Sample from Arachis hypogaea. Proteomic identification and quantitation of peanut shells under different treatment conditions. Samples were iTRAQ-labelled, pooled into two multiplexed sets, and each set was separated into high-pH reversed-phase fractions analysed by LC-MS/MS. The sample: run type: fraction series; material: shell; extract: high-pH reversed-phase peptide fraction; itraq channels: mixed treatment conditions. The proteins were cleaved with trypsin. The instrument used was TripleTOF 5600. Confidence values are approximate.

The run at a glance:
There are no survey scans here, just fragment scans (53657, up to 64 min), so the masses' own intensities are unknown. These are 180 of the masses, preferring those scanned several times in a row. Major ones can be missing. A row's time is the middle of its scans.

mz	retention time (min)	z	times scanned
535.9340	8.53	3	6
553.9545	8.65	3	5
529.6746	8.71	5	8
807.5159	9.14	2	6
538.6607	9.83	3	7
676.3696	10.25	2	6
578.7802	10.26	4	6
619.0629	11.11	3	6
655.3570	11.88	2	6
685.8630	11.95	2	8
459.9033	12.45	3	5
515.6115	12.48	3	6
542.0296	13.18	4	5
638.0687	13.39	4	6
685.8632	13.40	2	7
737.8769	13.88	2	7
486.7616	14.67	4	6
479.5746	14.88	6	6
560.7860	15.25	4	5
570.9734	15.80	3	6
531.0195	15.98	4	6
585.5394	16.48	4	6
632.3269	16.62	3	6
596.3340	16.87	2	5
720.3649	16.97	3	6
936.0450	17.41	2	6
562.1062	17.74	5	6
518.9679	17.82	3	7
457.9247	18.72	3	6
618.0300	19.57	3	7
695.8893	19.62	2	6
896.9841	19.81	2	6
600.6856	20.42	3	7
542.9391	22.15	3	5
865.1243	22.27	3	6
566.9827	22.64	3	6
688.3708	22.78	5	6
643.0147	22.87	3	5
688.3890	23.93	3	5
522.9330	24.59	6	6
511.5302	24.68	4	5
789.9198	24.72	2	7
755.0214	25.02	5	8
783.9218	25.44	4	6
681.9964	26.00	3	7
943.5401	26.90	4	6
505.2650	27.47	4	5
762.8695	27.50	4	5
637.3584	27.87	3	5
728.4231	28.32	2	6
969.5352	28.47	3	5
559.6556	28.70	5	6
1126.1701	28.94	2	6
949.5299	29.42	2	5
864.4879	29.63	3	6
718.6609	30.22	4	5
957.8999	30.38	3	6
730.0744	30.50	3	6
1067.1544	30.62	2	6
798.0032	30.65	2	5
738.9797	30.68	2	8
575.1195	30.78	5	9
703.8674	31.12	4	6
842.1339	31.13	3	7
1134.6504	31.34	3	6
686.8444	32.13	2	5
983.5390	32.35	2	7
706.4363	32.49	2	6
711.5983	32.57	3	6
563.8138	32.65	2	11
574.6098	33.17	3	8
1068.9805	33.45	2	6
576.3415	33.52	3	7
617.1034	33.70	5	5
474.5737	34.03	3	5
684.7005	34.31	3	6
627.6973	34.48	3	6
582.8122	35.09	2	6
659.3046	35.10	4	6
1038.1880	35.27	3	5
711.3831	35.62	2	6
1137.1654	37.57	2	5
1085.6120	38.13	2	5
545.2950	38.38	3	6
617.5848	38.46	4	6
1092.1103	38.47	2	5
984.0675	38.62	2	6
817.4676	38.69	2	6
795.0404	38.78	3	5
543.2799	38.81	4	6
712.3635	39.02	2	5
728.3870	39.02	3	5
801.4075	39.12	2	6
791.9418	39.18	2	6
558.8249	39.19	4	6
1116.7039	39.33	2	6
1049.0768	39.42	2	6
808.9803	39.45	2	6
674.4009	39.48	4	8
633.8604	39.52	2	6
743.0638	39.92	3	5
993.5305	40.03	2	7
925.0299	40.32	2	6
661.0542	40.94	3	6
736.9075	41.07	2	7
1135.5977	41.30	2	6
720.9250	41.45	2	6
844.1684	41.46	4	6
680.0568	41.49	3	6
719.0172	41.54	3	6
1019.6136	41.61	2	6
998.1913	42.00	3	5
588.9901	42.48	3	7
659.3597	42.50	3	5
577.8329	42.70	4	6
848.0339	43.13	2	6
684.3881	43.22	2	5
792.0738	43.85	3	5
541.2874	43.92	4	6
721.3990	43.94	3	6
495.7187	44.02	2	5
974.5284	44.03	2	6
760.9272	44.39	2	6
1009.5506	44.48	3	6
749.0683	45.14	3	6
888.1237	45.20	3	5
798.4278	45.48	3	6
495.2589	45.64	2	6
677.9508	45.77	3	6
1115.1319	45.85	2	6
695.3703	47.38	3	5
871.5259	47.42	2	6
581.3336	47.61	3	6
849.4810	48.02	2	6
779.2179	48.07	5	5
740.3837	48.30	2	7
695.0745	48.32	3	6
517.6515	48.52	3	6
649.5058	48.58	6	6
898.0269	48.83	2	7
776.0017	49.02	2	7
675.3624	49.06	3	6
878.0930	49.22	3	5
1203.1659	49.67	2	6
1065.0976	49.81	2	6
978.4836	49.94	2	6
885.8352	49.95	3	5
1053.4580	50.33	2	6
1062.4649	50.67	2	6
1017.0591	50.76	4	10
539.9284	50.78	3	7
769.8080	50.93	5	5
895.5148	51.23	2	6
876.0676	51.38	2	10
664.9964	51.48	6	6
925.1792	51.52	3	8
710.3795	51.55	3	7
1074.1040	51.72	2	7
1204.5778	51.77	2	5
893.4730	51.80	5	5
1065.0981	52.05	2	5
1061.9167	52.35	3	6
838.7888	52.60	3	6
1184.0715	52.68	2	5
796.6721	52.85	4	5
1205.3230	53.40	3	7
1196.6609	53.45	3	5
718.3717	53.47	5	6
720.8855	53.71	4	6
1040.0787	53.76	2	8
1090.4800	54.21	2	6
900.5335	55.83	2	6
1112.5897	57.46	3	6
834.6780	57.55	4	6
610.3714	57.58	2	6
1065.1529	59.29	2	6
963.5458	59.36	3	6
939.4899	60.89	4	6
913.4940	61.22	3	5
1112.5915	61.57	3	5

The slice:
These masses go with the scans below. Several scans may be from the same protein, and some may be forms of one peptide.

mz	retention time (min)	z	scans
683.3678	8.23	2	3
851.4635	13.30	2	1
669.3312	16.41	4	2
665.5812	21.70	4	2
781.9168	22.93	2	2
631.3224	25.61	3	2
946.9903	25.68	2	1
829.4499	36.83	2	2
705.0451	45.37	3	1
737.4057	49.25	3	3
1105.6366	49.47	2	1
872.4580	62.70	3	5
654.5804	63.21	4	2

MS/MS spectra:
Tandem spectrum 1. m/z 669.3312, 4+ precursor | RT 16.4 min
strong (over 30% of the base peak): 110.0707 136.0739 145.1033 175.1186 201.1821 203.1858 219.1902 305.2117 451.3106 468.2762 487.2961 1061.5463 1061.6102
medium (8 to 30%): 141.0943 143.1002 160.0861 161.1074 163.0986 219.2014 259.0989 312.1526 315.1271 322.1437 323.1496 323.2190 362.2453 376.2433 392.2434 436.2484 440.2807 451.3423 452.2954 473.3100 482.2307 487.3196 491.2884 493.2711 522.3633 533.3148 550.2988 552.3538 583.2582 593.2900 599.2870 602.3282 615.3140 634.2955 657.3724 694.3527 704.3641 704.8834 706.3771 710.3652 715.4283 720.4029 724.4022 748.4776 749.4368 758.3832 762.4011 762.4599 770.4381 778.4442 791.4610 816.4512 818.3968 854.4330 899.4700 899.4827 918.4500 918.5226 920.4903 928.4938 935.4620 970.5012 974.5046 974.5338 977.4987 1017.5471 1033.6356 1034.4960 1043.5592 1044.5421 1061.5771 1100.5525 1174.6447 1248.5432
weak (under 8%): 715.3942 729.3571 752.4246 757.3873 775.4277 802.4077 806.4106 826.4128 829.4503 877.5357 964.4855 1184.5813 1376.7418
Peak labels: {"y1 +R": 175.1186, "y4 +AQL": 487.2961, "y5 +D": 602.3282, "y7 +TI": 816.4512, "y9 +GT": 974.5338, "y10 +S": 1061.5463, "y11 +I": 1174.6447, "y13^2 +PH": 704.8834, "b1 +[iTRAQ8plex]-Y": 468.2762, "b2 +M[Oxidation]": 615.3140, "b4 +PN": 826.4128, "b5^2 +H": 482.2307, "b6 +A": 1034.4960, "y8-H2O": 899.4827, "y10-H2O": 1043.5592, "y10-NH3": 1044.5421, "b3-H2O": 694.3527, "b5-CH4SO": 899.4700, "b6-CH4SO": 970.5012, "a1": 440.2807, "imm(H)": 110.0707, "imm(Y)": 136.0739, "intact tag": 305.2117}
Call: [iTRAQ8plex]-YM[Oxidation]PNHAMTPHISGTTIDAQLR
Match confidence: very high
Next best: none
From: Formate dehydrogenase, mitochondrial (Ahy_A05g022553, A0A444Z225)

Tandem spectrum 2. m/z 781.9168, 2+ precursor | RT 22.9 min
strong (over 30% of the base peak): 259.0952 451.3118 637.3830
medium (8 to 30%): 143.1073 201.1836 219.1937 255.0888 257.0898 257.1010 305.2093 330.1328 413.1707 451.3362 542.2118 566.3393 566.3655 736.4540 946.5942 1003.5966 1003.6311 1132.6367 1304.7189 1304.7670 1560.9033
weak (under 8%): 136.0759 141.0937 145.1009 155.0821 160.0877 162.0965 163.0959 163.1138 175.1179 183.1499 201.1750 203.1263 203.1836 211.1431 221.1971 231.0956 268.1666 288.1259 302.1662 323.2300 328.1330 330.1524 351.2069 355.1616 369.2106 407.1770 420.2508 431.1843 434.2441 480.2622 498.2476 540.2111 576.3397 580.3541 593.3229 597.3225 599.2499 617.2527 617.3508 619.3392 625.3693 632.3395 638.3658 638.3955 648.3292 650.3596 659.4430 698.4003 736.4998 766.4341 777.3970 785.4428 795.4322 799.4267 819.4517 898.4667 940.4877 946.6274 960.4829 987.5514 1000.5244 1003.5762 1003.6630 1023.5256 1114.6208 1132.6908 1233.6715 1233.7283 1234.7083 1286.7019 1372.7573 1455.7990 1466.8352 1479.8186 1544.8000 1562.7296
Peak labels: -
Call: unidentified

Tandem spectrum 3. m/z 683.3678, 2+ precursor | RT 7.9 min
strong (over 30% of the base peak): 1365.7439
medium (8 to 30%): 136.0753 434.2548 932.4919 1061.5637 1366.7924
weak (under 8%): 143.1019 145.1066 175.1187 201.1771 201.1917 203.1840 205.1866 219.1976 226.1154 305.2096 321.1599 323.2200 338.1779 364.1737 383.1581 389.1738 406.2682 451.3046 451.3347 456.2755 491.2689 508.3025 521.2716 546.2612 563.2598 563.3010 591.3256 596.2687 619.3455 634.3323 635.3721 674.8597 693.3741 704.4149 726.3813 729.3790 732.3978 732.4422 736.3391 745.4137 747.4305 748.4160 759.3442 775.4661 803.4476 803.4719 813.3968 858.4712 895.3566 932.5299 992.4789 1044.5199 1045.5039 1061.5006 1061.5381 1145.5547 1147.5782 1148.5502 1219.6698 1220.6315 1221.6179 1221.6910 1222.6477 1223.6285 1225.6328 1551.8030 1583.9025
Peak labels: {"y1 +R": 175.1187, "y2 +Y": 338.1779, "y4 +PQ": 563.3010, "y5 +A": 634.3323, "y8 +GQL": 932.4919, "b1 +[iTRAQ8plex]-E": 434.2548, "b2 +G": 491.2689, "b3 +Q": 619.3455, "b5 +LA": 803.4476, "y2-NH3": 321.1599, "y4-NH3": 546.2612, "a1": 406.2682, "parent-NH3^2": 674.8597, "parent": 1365.7439, "imm(Y)": 136.0753, "intact tag": 305.2096}
Call: [iTRAQ8plex]-EGQLAPQYR
Match confidence: very high
Next best: none
From: Formate dehydrogenase, mitochondrial (Ahy_A05g022553, A0A444Z225)

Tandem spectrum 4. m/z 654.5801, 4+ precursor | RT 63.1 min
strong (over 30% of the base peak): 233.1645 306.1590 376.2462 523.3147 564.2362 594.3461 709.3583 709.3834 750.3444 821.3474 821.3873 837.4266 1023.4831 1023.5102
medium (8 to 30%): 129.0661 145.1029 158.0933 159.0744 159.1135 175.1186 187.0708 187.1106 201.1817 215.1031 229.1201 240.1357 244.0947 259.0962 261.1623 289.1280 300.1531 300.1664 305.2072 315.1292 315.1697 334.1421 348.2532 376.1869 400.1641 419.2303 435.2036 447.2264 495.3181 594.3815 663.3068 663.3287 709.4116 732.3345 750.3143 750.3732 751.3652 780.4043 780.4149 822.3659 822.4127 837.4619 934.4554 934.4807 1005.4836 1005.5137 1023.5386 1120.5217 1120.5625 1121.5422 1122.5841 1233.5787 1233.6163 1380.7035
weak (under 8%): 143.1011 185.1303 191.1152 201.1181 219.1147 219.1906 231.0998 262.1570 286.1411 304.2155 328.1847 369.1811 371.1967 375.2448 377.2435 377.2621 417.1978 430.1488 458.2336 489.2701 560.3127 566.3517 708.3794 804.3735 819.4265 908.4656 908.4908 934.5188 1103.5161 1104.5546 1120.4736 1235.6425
Peak labels: {"y1 +R": 175.1186, "y2 +M": 306.1590, "y3 +E": 435.2036, "y4 +E": 564.2362, "y5 +V": 663.3068, "y6 +S": 750.3444, "y7 +A": 821.3873, "y8 +L": 934.4554, "y9 +A": 1005.5137, "y10 +D": 1120.5217, "y11 +I": 1233.6163, "y12 +F": 1380.7035, "y21^2": 1120.5625, "b1 +[iTRAQ8plex]-A": 376.2462, "b2 +F": 523.3147, "b3 +A": 594.3461, "b4 +D": 709.3834, "b5 +A": 780.4149, "b6 +G": 837.4266, "b7 +A": 908.4656, "b8 +D": 1023.5102, "b9 +V": 1122.5841, "b10 +L": 1235.6425, "y1-NH3": 158.0933, "y2-NH3": 289.1280, "y3-H2O": 417.1978, "y6-H2O": 732.3345, "y10-NH3": 1103.5161, "b6-H2O": 819.4265, "b8-H2O": 1005.4836, "b9-H2O": 1104.5546, "a1": 348.2532, "a2": 495.3181, "a3": 566.3517, "AG internal": 129.0661, "AS internal": 159.0744, "AD internal": 187.0708, "DV internal": 215.1031, "ID internal": 229.1201, "DAG internal": 244.0947, "ADV internal": 286.1411, "IDA internal": 300.1531, "ADAG internal": 315.1292, "DVL internal": 328.1847, "FAD internal": 334.1421, "FID internal": 376.1869, "FIDA internal": 447.2264, "LFID internal": 489.2701}
Call: [iTRAQ8plex]-AFADAGADVLFIDALASVEEMR
Match confidence: very high
Next best: none
From: Uncharacterized protein (Ahy_A04g017068, A0A445D9V5)

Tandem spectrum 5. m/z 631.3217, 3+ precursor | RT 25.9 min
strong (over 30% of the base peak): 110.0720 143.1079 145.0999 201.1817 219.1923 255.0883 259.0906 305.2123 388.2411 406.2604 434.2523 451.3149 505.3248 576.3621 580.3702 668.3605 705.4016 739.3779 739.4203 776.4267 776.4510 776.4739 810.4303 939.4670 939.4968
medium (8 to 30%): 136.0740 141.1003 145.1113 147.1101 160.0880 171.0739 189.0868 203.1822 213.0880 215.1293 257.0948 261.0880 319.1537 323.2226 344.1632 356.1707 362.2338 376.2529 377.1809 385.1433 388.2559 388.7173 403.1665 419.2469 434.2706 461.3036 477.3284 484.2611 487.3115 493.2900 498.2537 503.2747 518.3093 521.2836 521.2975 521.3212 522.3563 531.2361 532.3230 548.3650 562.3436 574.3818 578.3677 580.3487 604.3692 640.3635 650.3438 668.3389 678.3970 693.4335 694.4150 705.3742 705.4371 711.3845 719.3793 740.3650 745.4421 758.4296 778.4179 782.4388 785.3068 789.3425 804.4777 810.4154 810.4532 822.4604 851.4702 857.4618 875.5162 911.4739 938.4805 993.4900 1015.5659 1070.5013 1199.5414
Peak labels: {"y1 +K[iTRAQ8plex]": 451.3149, "y2 +E": 580.3702, "y3 +L": 693.4335, "b1 +[iTRAQ8plex]-E": 434.2523, "b2 +S": 521.2836, "b3 +F": 668.3605, "b4 +A": 739.3779, "b5 +A": 810.4303, "b6 +E": 939.4670, "b7 +M": 1070.5013, "b8 +E": 1199.5414, "y2-H2O": 562.3436, "y4-H2O": 804.4777, "b2-H2O": 503.2747, "b3-H2O": 650.3438, "a1": 406.2604, "a2": 493.2900, "a3": 640.3635, "a6": 911.4739, "SFAA internal": 377.1809, "intact tag": 305.2123}
Call: [iTRAQ8plex]-ESFAAEMELEK[iTRAQ8plex]
Match confidence: very high
Next best: none
From: Nuclear matrix constituent protein 1-like protein (Ahy_Scaffold8g108475, A0A444WP11)

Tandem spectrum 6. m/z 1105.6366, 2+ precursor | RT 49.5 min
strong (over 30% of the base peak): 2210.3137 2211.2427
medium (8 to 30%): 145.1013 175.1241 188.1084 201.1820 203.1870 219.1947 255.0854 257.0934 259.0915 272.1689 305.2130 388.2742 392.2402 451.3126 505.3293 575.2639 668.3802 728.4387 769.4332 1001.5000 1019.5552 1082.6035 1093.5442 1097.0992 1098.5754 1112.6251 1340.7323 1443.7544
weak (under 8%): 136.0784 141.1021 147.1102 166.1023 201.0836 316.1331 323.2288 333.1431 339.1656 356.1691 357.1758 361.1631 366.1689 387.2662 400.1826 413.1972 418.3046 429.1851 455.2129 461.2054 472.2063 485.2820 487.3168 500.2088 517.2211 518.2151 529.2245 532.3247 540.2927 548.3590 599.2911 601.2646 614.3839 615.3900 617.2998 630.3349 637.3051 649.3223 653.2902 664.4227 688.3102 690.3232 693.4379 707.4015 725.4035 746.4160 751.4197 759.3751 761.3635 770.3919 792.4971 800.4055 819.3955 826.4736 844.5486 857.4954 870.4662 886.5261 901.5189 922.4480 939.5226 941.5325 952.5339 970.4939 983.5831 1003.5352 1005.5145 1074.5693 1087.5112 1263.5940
Peak labels: {"y1 +K[iTRAQ8plex]": 451.3126, "y2 +Y": 614.3839, "y3 +N": 728.4387, "y8": 1340.7323, "b1 +[iTRAQ8plex]-S": 392.2402, "b2 +I": 505.3293, "b3 +Y": 668.3802, "b4 +T": 769.4332, "b6 +TL": 983.5831, "b7 +E": 1112.6251, "y5-H2O": 952.5339, "b2-H2O": 487.3168, "b4-H2O": 751.4197, "parent-NH3^2": 1097.0992, "imm(Y)": 136.0784, "intact tag": 305.2130}
Call: [iTRAQ8plex]-SIYTTLEQLENYK[iTRAQ8plex]
Match confidence: very high
Next best: none
From: a variant or close relative of ATP synthase subunit alpha (Ahy_B03g065132, A0A445A0S5)

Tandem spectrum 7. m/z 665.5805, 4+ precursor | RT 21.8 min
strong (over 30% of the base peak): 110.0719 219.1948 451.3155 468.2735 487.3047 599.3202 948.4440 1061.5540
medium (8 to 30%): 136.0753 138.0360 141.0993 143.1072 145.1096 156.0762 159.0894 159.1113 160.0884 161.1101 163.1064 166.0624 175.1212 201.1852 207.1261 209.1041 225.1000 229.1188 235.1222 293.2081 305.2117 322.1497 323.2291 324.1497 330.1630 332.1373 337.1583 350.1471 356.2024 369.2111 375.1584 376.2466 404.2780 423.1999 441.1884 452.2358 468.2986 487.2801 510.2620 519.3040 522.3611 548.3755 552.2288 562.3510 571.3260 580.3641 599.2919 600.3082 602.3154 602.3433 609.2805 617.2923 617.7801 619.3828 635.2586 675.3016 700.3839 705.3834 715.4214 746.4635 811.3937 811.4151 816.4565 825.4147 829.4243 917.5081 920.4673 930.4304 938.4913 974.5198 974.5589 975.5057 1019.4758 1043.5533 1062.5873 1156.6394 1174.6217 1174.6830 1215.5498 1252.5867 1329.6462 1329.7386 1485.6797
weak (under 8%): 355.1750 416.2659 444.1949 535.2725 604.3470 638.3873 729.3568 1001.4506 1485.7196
Compared with scan 1, the neutral mass is about 15.00 Da lighter. Shared peaks include that scan's b1, y1, y4, y5, y7, y9, y10 and y11. Shifted by that mass: scan 1's b4 to 811.3937, b6 to 1019.4758.
Peak labels: {"y1 +R": 175.1212, "y3 +QL": 416.2659, "y4 +A": 487.3047, "y5 +D": 602.3154, "y6 +I": 715.4214, "y7 +T": 816.4565, "y8 +T": 917.5081, "y9 +G": 974.5198, "y10 +S": 1061.5540, "y11 +I": 1174.6217, "b1 +[iTRAQ8plex]-Y": 468.2735, "b2 +M": 599.3202, "b4 +PN[Deamidated]": 811.3937, "b5 +H": 948.4440, "b6 +A": 1019.4758, "b10": 1485.6797, "y10-H2O": 1043.5533, "y11-H2O": 1156.6394, "b5-H2O": 930.4304, "b8-H2O^2": 617.2923, "b8-NH3^2": 617.7801, "a2": 571.3260, "HA internal": 209.1041, "ID internal": 229.1188, "TID internal": 330.1630, "PN[Deamidated]H internal": 350.1471, "HAMT internal": 441.1884, "imm(H)": 110.0719, "imm(Y)": 136.0753, "intact tag": 305.2117}
Call: [iTRAQ8plex]-YMPN[Deamidated]HAMTPHISGTTIDAQLR
Match confidence: very high
Next best: none
From: Formate dehydrogenase, mitochondrial (Ahy_A05g022553, A0A444Z225)

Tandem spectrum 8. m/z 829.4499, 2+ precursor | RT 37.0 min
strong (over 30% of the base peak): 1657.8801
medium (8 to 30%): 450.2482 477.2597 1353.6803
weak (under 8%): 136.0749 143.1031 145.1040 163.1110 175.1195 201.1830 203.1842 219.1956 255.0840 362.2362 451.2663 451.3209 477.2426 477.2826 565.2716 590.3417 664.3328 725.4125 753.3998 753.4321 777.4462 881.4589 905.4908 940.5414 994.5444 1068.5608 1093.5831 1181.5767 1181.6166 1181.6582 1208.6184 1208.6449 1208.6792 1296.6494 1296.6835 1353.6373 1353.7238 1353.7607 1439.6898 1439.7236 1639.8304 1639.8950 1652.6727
Peak labels: {"y1 +R": 175.1195, "y3 +FQ": 450.2482, "y4 +D": 565.2716, "y5 +V": 664.3328, "y7 +QL": 905.4908, "y8 +Y": 1068.5608, "y9 +L": 1181.6166, "y10 +D": 1296.6494, "b1 +[iTRAQ8plex]-G": 362.2362, "b2 +D": 477.2597, "b3 +L": 590.3417, "b4 +Y": 753.3998, "b5 +Q": 881.4589, "b6 +L": 994.5444, "b8 +VD": 1208.6449, "a4": 725.4125, "parent": 1657.8801, "imm(Y)": 136.0749}
Call: [iTRAQ8plex]-GDLYQLVDFQR
Match confidence: very high
Next best: none
From: CN hydrolase domain-containing protein (Ahy_A10g047315, A0A445B273)

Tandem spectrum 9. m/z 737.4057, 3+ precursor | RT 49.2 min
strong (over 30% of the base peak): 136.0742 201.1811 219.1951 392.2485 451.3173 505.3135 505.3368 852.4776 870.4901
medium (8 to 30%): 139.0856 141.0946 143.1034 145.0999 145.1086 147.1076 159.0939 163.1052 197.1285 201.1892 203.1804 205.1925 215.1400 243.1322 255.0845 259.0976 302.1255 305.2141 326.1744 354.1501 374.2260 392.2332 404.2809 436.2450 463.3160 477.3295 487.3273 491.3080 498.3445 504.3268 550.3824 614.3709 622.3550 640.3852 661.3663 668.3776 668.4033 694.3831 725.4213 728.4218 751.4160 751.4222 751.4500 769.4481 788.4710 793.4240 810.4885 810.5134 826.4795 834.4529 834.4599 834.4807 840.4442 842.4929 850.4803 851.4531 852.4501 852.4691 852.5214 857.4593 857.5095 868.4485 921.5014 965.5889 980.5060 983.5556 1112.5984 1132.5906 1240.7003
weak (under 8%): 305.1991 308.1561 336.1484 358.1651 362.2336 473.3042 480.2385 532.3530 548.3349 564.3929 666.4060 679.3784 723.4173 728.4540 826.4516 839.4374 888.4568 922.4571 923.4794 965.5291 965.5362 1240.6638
Same neutral mass as scan 6, in a different charge state and at about the same time. The peaks in common include scan 6's b1, b2, b4, y1, y2 and y3.
Peak labels: {"y1 +K[iTRAQ8plex]": 451.3173, "y2 +Y": 614.3709, "y3 +N": 728.4218, "y4 +E": 857.4593, "b1 +[iTRAQ8plex]-S": 392.2485, "b2 +I": 505.3368, "b3 +Y": 668.4033, "b4 +T": 769.4481, "b5 +T": 870.4901, "b6 +L": 983.5556, "b7 +E": 1112.5984, "b8 +Q": 1240.6638, "y4-NH3": 840.4442, "b2-H2O": 487.3273, "b4-H2O": 751.4222, "b5-H2O": 852.4776, "a2": 477.3295, "a3": 640.3852, "a5": 842.4929, "imm(Y)": 136.0742, "intact tag": 305.2141}
Call: [iTRAQ8plex]-SIYTTLEQLENYK[iTRAQ8plex]
Match confidence: very high
Next best: none
From: a variant or close relative of ATP synthase subunit alpha (Ahy_B03g065132, A0A445A0S5)

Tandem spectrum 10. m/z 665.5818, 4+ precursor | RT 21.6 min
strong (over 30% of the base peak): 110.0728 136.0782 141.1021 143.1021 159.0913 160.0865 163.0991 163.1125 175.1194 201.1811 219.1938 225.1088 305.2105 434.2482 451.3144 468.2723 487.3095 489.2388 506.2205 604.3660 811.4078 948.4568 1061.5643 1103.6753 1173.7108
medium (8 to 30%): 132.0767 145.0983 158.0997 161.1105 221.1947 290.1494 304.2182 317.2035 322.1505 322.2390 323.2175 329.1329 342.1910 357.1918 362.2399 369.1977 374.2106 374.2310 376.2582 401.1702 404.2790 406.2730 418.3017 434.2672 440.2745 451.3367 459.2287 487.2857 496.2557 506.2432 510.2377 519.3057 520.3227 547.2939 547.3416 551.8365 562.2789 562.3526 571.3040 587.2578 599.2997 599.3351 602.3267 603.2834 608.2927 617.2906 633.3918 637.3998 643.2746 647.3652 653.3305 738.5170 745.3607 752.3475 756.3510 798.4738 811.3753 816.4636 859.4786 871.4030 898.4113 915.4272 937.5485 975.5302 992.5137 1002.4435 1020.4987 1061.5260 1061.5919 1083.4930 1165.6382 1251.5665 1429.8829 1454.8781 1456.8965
Same precursor as scan 7 and at about the same time. Recurring here: that scan's b1, b4, b5, y1, y5, y7 and y10.
Peak labels: {"y1 +R": 175.1194, "y5": 602.3267, "y7 +TI": 816.4636, "y10 +SGT": 1061.5643, "y16^3": 571.3040, "b1 +[iTRAQ8plex]-Y": 468.2723, "b4 +MPN[Deamidated]": 811.4078, "b5 +H": 948.4568, "b8 +AMT": 1251.5665, "b8-H2O^2": 617.2906, "b16-H2O^2": 1020.4987, "a1": 440.2745, "imm(H)": 110.0728, "imm(Y)": 136.0782}
Call: [iTRAQ8plex]-YMPN[Deamidated]HAMTPHISGTTIDAQLR
Match confidence: low
Next best: none
From: Formate dehydrogenase, mitochondrial (Ahy_A05g022553, A0A444Z225), if the peptide is right

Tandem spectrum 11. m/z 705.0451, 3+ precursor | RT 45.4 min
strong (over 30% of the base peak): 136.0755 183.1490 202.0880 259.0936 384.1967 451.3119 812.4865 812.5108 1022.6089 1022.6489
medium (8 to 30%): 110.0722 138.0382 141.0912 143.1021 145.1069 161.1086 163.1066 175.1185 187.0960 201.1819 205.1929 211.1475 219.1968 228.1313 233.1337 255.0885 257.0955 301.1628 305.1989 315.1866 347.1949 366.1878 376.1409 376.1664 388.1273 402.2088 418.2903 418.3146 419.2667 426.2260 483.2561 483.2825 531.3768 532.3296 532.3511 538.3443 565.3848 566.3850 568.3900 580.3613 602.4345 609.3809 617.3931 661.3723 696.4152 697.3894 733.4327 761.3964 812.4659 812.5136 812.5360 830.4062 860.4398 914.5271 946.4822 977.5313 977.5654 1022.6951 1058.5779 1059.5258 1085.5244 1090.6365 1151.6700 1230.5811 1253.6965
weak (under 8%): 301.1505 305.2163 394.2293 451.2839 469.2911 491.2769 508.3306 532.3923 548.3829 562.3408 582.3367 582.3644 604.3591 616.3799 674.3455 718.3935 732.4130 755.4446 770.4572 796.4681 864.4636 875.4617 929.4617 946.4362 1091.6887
Peak labels: {"y1 +K[iTRAQ8plex]": 451.3119, "y2 +M": 582.3644, "y3 +D": 697.3894, "y4 +Y": 860.4398, "b1 +[iTRAQ8plex]-I": 418.2903, "b2 +I": 531.3768, "b6": 977.5654, "b7 +L": 1090.6365, "b8 +Y": 1253.6965, "imm(Y)": 136.0755}
Call: [iTRAQ8plex]-IIAPYDLYYDMK[iTRAQ8plex]
Match confidence: high
Next best: none
From: DNA (cytosine-5-)-methyltransferase (Ahy_Scaffold1g107183, A0A444WUT4)

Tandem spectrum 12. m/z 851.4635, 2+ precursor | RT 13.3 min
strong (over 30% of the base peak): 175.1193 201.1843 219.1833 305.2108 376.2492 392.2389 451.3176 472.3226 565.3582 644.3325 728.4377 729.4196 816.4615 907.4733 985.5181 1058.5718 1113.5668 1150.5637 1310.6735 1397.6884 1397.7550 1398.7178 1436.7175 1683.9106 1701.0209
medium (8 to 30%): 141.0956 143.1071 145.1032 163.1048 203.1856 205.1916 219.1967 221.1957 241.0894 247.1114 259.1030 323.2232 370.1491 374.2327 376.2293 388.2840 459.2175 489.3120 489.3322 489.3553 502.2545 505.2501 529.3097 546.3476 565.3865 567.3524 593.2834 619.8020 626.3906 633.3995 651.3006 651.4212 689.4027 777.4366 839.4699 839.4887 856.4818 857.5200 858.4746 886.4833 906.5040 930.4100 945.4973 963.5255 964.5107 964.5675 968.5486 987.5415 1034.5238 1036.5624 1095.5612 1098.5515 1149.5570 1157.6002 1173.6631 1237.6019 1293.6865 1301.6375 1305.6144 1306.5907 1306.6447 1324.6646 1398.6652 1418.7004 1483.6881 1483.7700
Peak labels: {"y1 +R": 175.1193, "y4 +ALL": 472.3226, "y6 +QE": 729.4196, "y7 +S": 816.4615, "y8 +E": 945.4973, "y9 +L": 1058.5718, "y11 +HD": 1310.6735, "b1 +[iTRAQ8plex]-S": 392.2389, "b2 +H": 529.3097, "b3 +D": 644.3325, "b9": 1301.6375, "b10-NH3": 1397.6884, "intact tag": 305.2108}
Call: [iTRAQ8plex]-SHDLESQEALLR
Match confidence: very high
Next best: none
From: Nuclear matrix constituent protein 1-like protein (Ahy_Scaffold8g108475, A0A444WP11)

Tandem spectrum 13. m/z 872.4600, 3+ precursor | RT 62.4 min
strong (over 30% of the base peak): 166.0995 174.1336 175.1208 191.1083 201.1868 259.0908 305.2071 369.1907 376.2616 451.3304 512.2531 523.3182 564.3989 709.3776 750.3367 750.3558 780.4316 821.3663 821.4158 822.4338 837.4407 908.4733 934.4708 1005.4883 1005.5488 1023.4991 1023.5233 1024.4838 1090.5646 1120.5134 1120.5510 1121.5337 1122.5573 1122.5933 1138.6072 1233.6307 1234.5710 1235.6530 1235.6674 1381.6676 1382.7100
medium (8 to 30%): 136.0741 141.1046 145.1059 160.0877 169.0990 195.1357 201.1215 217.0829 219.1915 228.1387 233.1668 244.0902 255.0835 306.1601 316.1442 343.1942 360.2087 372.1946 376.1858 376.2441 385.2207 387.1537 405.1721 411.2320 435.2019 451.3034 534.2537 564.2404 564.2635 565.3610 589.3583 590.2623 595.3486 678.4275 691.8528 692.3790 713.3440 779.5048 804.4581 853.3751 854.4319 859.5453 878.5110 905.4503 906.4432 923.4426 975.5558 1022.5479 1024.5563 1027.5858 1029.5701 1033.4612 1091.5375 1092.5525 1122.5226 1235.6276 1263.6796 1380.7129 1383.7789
Same neutral mass as scan 4, at another charge. The peaks in common include that scan's y2, y3, y4, y6, y8, y10, y11 and y21^2.
Peak labels: {"y1 +R": 175.1208, "y2 +M": 306.1601, "y3 +E": 435.2019, "y4 +E": 564.2404, "y6 +SV": 750.3367, "y7 +A": 821.3663, "y8 +L": 934.4708, "y9 +A": 1005.4883, "y10 +D": 1120.5134, "y11 +I": 1233.6307, "y15^2": 854.4319, "y21^2": 1120.5510, "b1 +[iTRAQ8plex]-A": 376.2441, "b2 +F": 523.3182, "b4 +AD": 709.3776, "b5 +A": 780.4316, "b6 +G": 837.4407, "b7 +A": 908.4733, "b8 +D": 1023.4991, "b9 +V": 1122.5573, "b10 +L": 1235.6530, "b11 +F": 1382.7100, "DAG internal": 244.0902, "ALAS internal": 343.1942, "FID internal": 376.1858, "FADA internal": 405.1721}
Call: [iTRAQ8plex]-AFADAGADVLFIDALASVEEMR
Match confidence: very high
Next best: none
From: Uncharacterized protein (Ahy_A04g017068, A0A445D9V5)

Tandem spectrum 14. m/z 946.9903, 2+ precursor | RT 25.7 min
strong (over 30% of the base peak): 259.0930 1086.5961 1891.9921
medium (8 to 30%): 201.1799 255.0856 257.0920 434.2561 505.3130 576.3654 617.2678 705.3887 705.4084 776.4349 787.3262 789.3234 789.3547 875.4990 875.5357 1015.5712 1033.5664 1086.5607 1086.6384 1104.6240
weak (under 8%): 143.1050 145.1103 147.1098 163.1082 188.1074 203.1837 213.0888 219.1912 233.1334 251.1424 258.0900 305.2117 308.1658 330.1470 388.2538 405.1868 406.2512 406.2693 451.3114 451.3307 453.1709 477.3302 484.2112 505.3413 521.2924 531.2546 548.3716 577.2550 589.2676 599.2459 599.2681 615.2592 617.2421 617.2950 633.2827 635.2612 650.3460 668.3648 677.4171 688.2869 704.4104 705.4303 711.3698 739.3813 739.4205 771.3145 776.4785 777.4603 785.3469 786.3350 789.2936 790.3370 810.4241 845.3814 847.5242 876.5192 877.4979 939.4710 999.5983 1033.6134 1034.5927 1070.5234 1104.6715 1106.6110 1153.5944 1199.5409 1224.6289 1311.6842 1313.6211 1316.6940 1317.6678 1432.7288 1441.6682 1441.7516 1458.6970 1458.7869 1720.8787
Peak labels: {"y1 +K[iTRAQ8plex]": 451.3114, "y7": 1153.5944, "y8 +A": 1224.6289, "b1 +[iTRAQ8plex]-E": 434.2561, "b2 +S": 521.2924, "b3 +F": 668.3648, "b4 +A": 739.3813, "b5 +A": 810.4241, "b6 +E": 939.4710, "b7 +M": 1070.5234, "b8 +E": 1199.5409, "b10 +LE": 1441.6682, "b3-H2O": 650.3460, "a1": 406.2512, "intact tag": 305.2117}
Call: [iTRAQ8plex]-ESFAAEMELEK[iTRAQ8plex] with an M+1 precursor
Match confidence: high
Next best: none
From: Nuclear matrix constituent protein 1-like protein (Ahy_Scaffold8g108475, A0A444WP11)

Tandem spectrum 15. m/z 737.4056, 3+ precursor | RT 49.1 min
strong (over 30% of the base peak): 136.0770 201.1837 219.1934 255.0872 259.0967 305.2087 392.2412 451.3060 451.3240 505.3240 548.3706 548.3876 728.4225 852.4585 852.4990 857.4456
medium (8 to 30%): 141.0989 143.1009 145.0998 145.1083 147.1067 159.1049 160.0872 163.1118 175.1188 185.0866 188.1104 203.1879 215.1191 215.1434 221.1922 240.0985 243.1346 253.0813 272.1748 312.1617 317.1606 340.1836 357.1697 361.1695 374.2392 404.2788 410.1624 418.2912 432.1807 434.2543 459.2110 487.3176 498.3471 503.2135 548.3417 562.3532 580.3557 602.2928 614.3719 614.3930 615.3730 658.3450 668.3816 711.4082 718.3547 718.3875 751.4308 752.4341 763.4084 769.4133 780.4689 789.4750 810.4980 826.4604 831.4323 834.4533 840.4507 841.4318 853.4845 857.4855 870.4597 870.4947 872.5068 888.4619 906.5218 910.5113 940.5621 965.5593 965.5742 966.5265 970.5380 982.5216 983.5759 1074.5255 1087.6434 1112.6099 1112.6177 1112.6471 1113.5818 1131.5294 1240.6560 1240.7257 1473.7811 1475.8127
The same precursor as scan 9 and at about the same time. The peaks in common include that scan's b5, b6, b7, b8, y1, y2, y3 and y4.
Peak labels: {"y1 +K[iTRAQ8plex]": 451.3240, "y2 +Y": 614.3719, "y3 +N": 728.4225, "y4 +E": 857.4456, "y5 +L": 970.5380, "b1 +[iTRAQ8plex]-S": 392.2412, "b2 +I": 505.3240, "b3 +Y": 668.3816, "b5 +TT": 870.4947, "b6 +L": 983.5759, "b7 +E": 1112.6177, "b8 +Q": 1240.6560, "y3-NH3": 711.4082, "y4-NH3": 840.4507, "y10-NH3^2": 763.4084, "b2-H2O": 487.3176, "b4-H2O": 751.4308, "b5-H2O": 852.4585, "b6-H2O": 965.5593, "imm(Y)": 136.0770, "intact tag": 305.2087}
Call: [iTRAQ8plex]-SIYTTLEQLENYK[iTRAQ8plex]
Match confidence: very high
Next best: none
From: a variant or close relative of ATP synthase subunit alpha (Ahy_B03g065132, A0A445A0S5)

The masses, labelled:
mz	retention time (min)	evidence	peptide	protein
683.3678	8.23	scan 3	[iTRAQ8plex]-EGQLAPQYR	Formate dehydrogenase, mitochondrial (A0A444Z225)
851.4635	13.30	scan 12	[iTRAQ8plex]-SHDLESQEALLR	Nuclear matrix constituent protein 1-like protein (A0A444WP11)
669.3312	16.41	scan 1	[iTRAQ8plex]-YM[Oxidation]PNHAMTPHISGTTIDAQLR	Formate dehydrogenase, mitochondrial (A0A444Z225)
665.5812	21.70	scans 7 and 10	[iTRAQ8plex]-YMPN[Deamidated]HAMTPHISGTTIDAQLR	Formate dehydrogenase, mitochondrial (A0A444Z225)
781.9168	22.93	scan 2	no label	-
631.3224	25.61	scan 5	[iTRAQ8plex]-ESFAAEMELEK[iTRAQ8plex]	Nuclear matrix constituent protein 1-like protein (A0A444WP11)
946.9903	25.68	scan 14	[iTRAQ8plex]-ESFAAEMELEK[iTRAQ8plex] with an M+1 precursor	Nuclear matrix constituent protein 1-like protein (A0A444WP11)
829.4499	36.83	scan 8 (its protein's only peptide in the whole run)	[iTRAQ8plex]-GDLYQLVDFQR	CN hydrolase domain-containing protein (A0A445B273) (rests on one peptide)
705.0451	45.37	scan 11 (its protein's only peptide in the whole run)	[iTRAQ8plex]-IIAPYDLYYDMK[iTRAQ8plex]	DNA (cytosine-5-)-methyltransferase (A0A444WUT4) (rests on one peptide)
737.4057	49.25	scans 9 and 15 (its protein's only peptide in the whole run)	[iTRAQ8plex]-SIYTTLEQLENYK[iTRAQ8plex]	a variant or close relative of ATP synthase subunit alpha (A0A445A0S5) (rests on one peptide)
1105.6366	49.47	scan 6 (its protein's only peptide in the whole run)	[iTRAQ8plex]-SIYTTLEQLENYK[iTRAQ8plex]	a variant or close relative of ATP synthase subunit alpha (A0A445A0S5) (rests on one peptide)
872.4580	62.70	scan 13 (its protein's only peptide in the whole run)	[iTRAQ8plex]-AFADAGADVLFIDALASVEEMR	Uncharacterized protein (A0A445D9V5) (rests on one peptide)
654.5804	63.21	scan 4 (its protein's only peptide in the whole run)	[iTRAQ8plex]-AFADAGADVLFIDALASVEEMR	Uncharacterized protein (A0A445D9V5) (rests on one peptide)

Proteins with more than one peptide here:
- Scans 1, 3 and 7: 2 peptides of Formate dehydrogenase, mitochondrial (Ahy_A05g022553, A0A444Z225). These scans cover residues 328-348 and 375-383 of its 383 residues. Scan 10 may belong here too.
- Scans 5, 12 and 14: 2 peptides of Nuclear matrix constituent protein 1-like protein (Ahy_Scaffold8g108475, A0A444WP11). These scans cover residues 201-212 and 587-597 of its 1192 residues.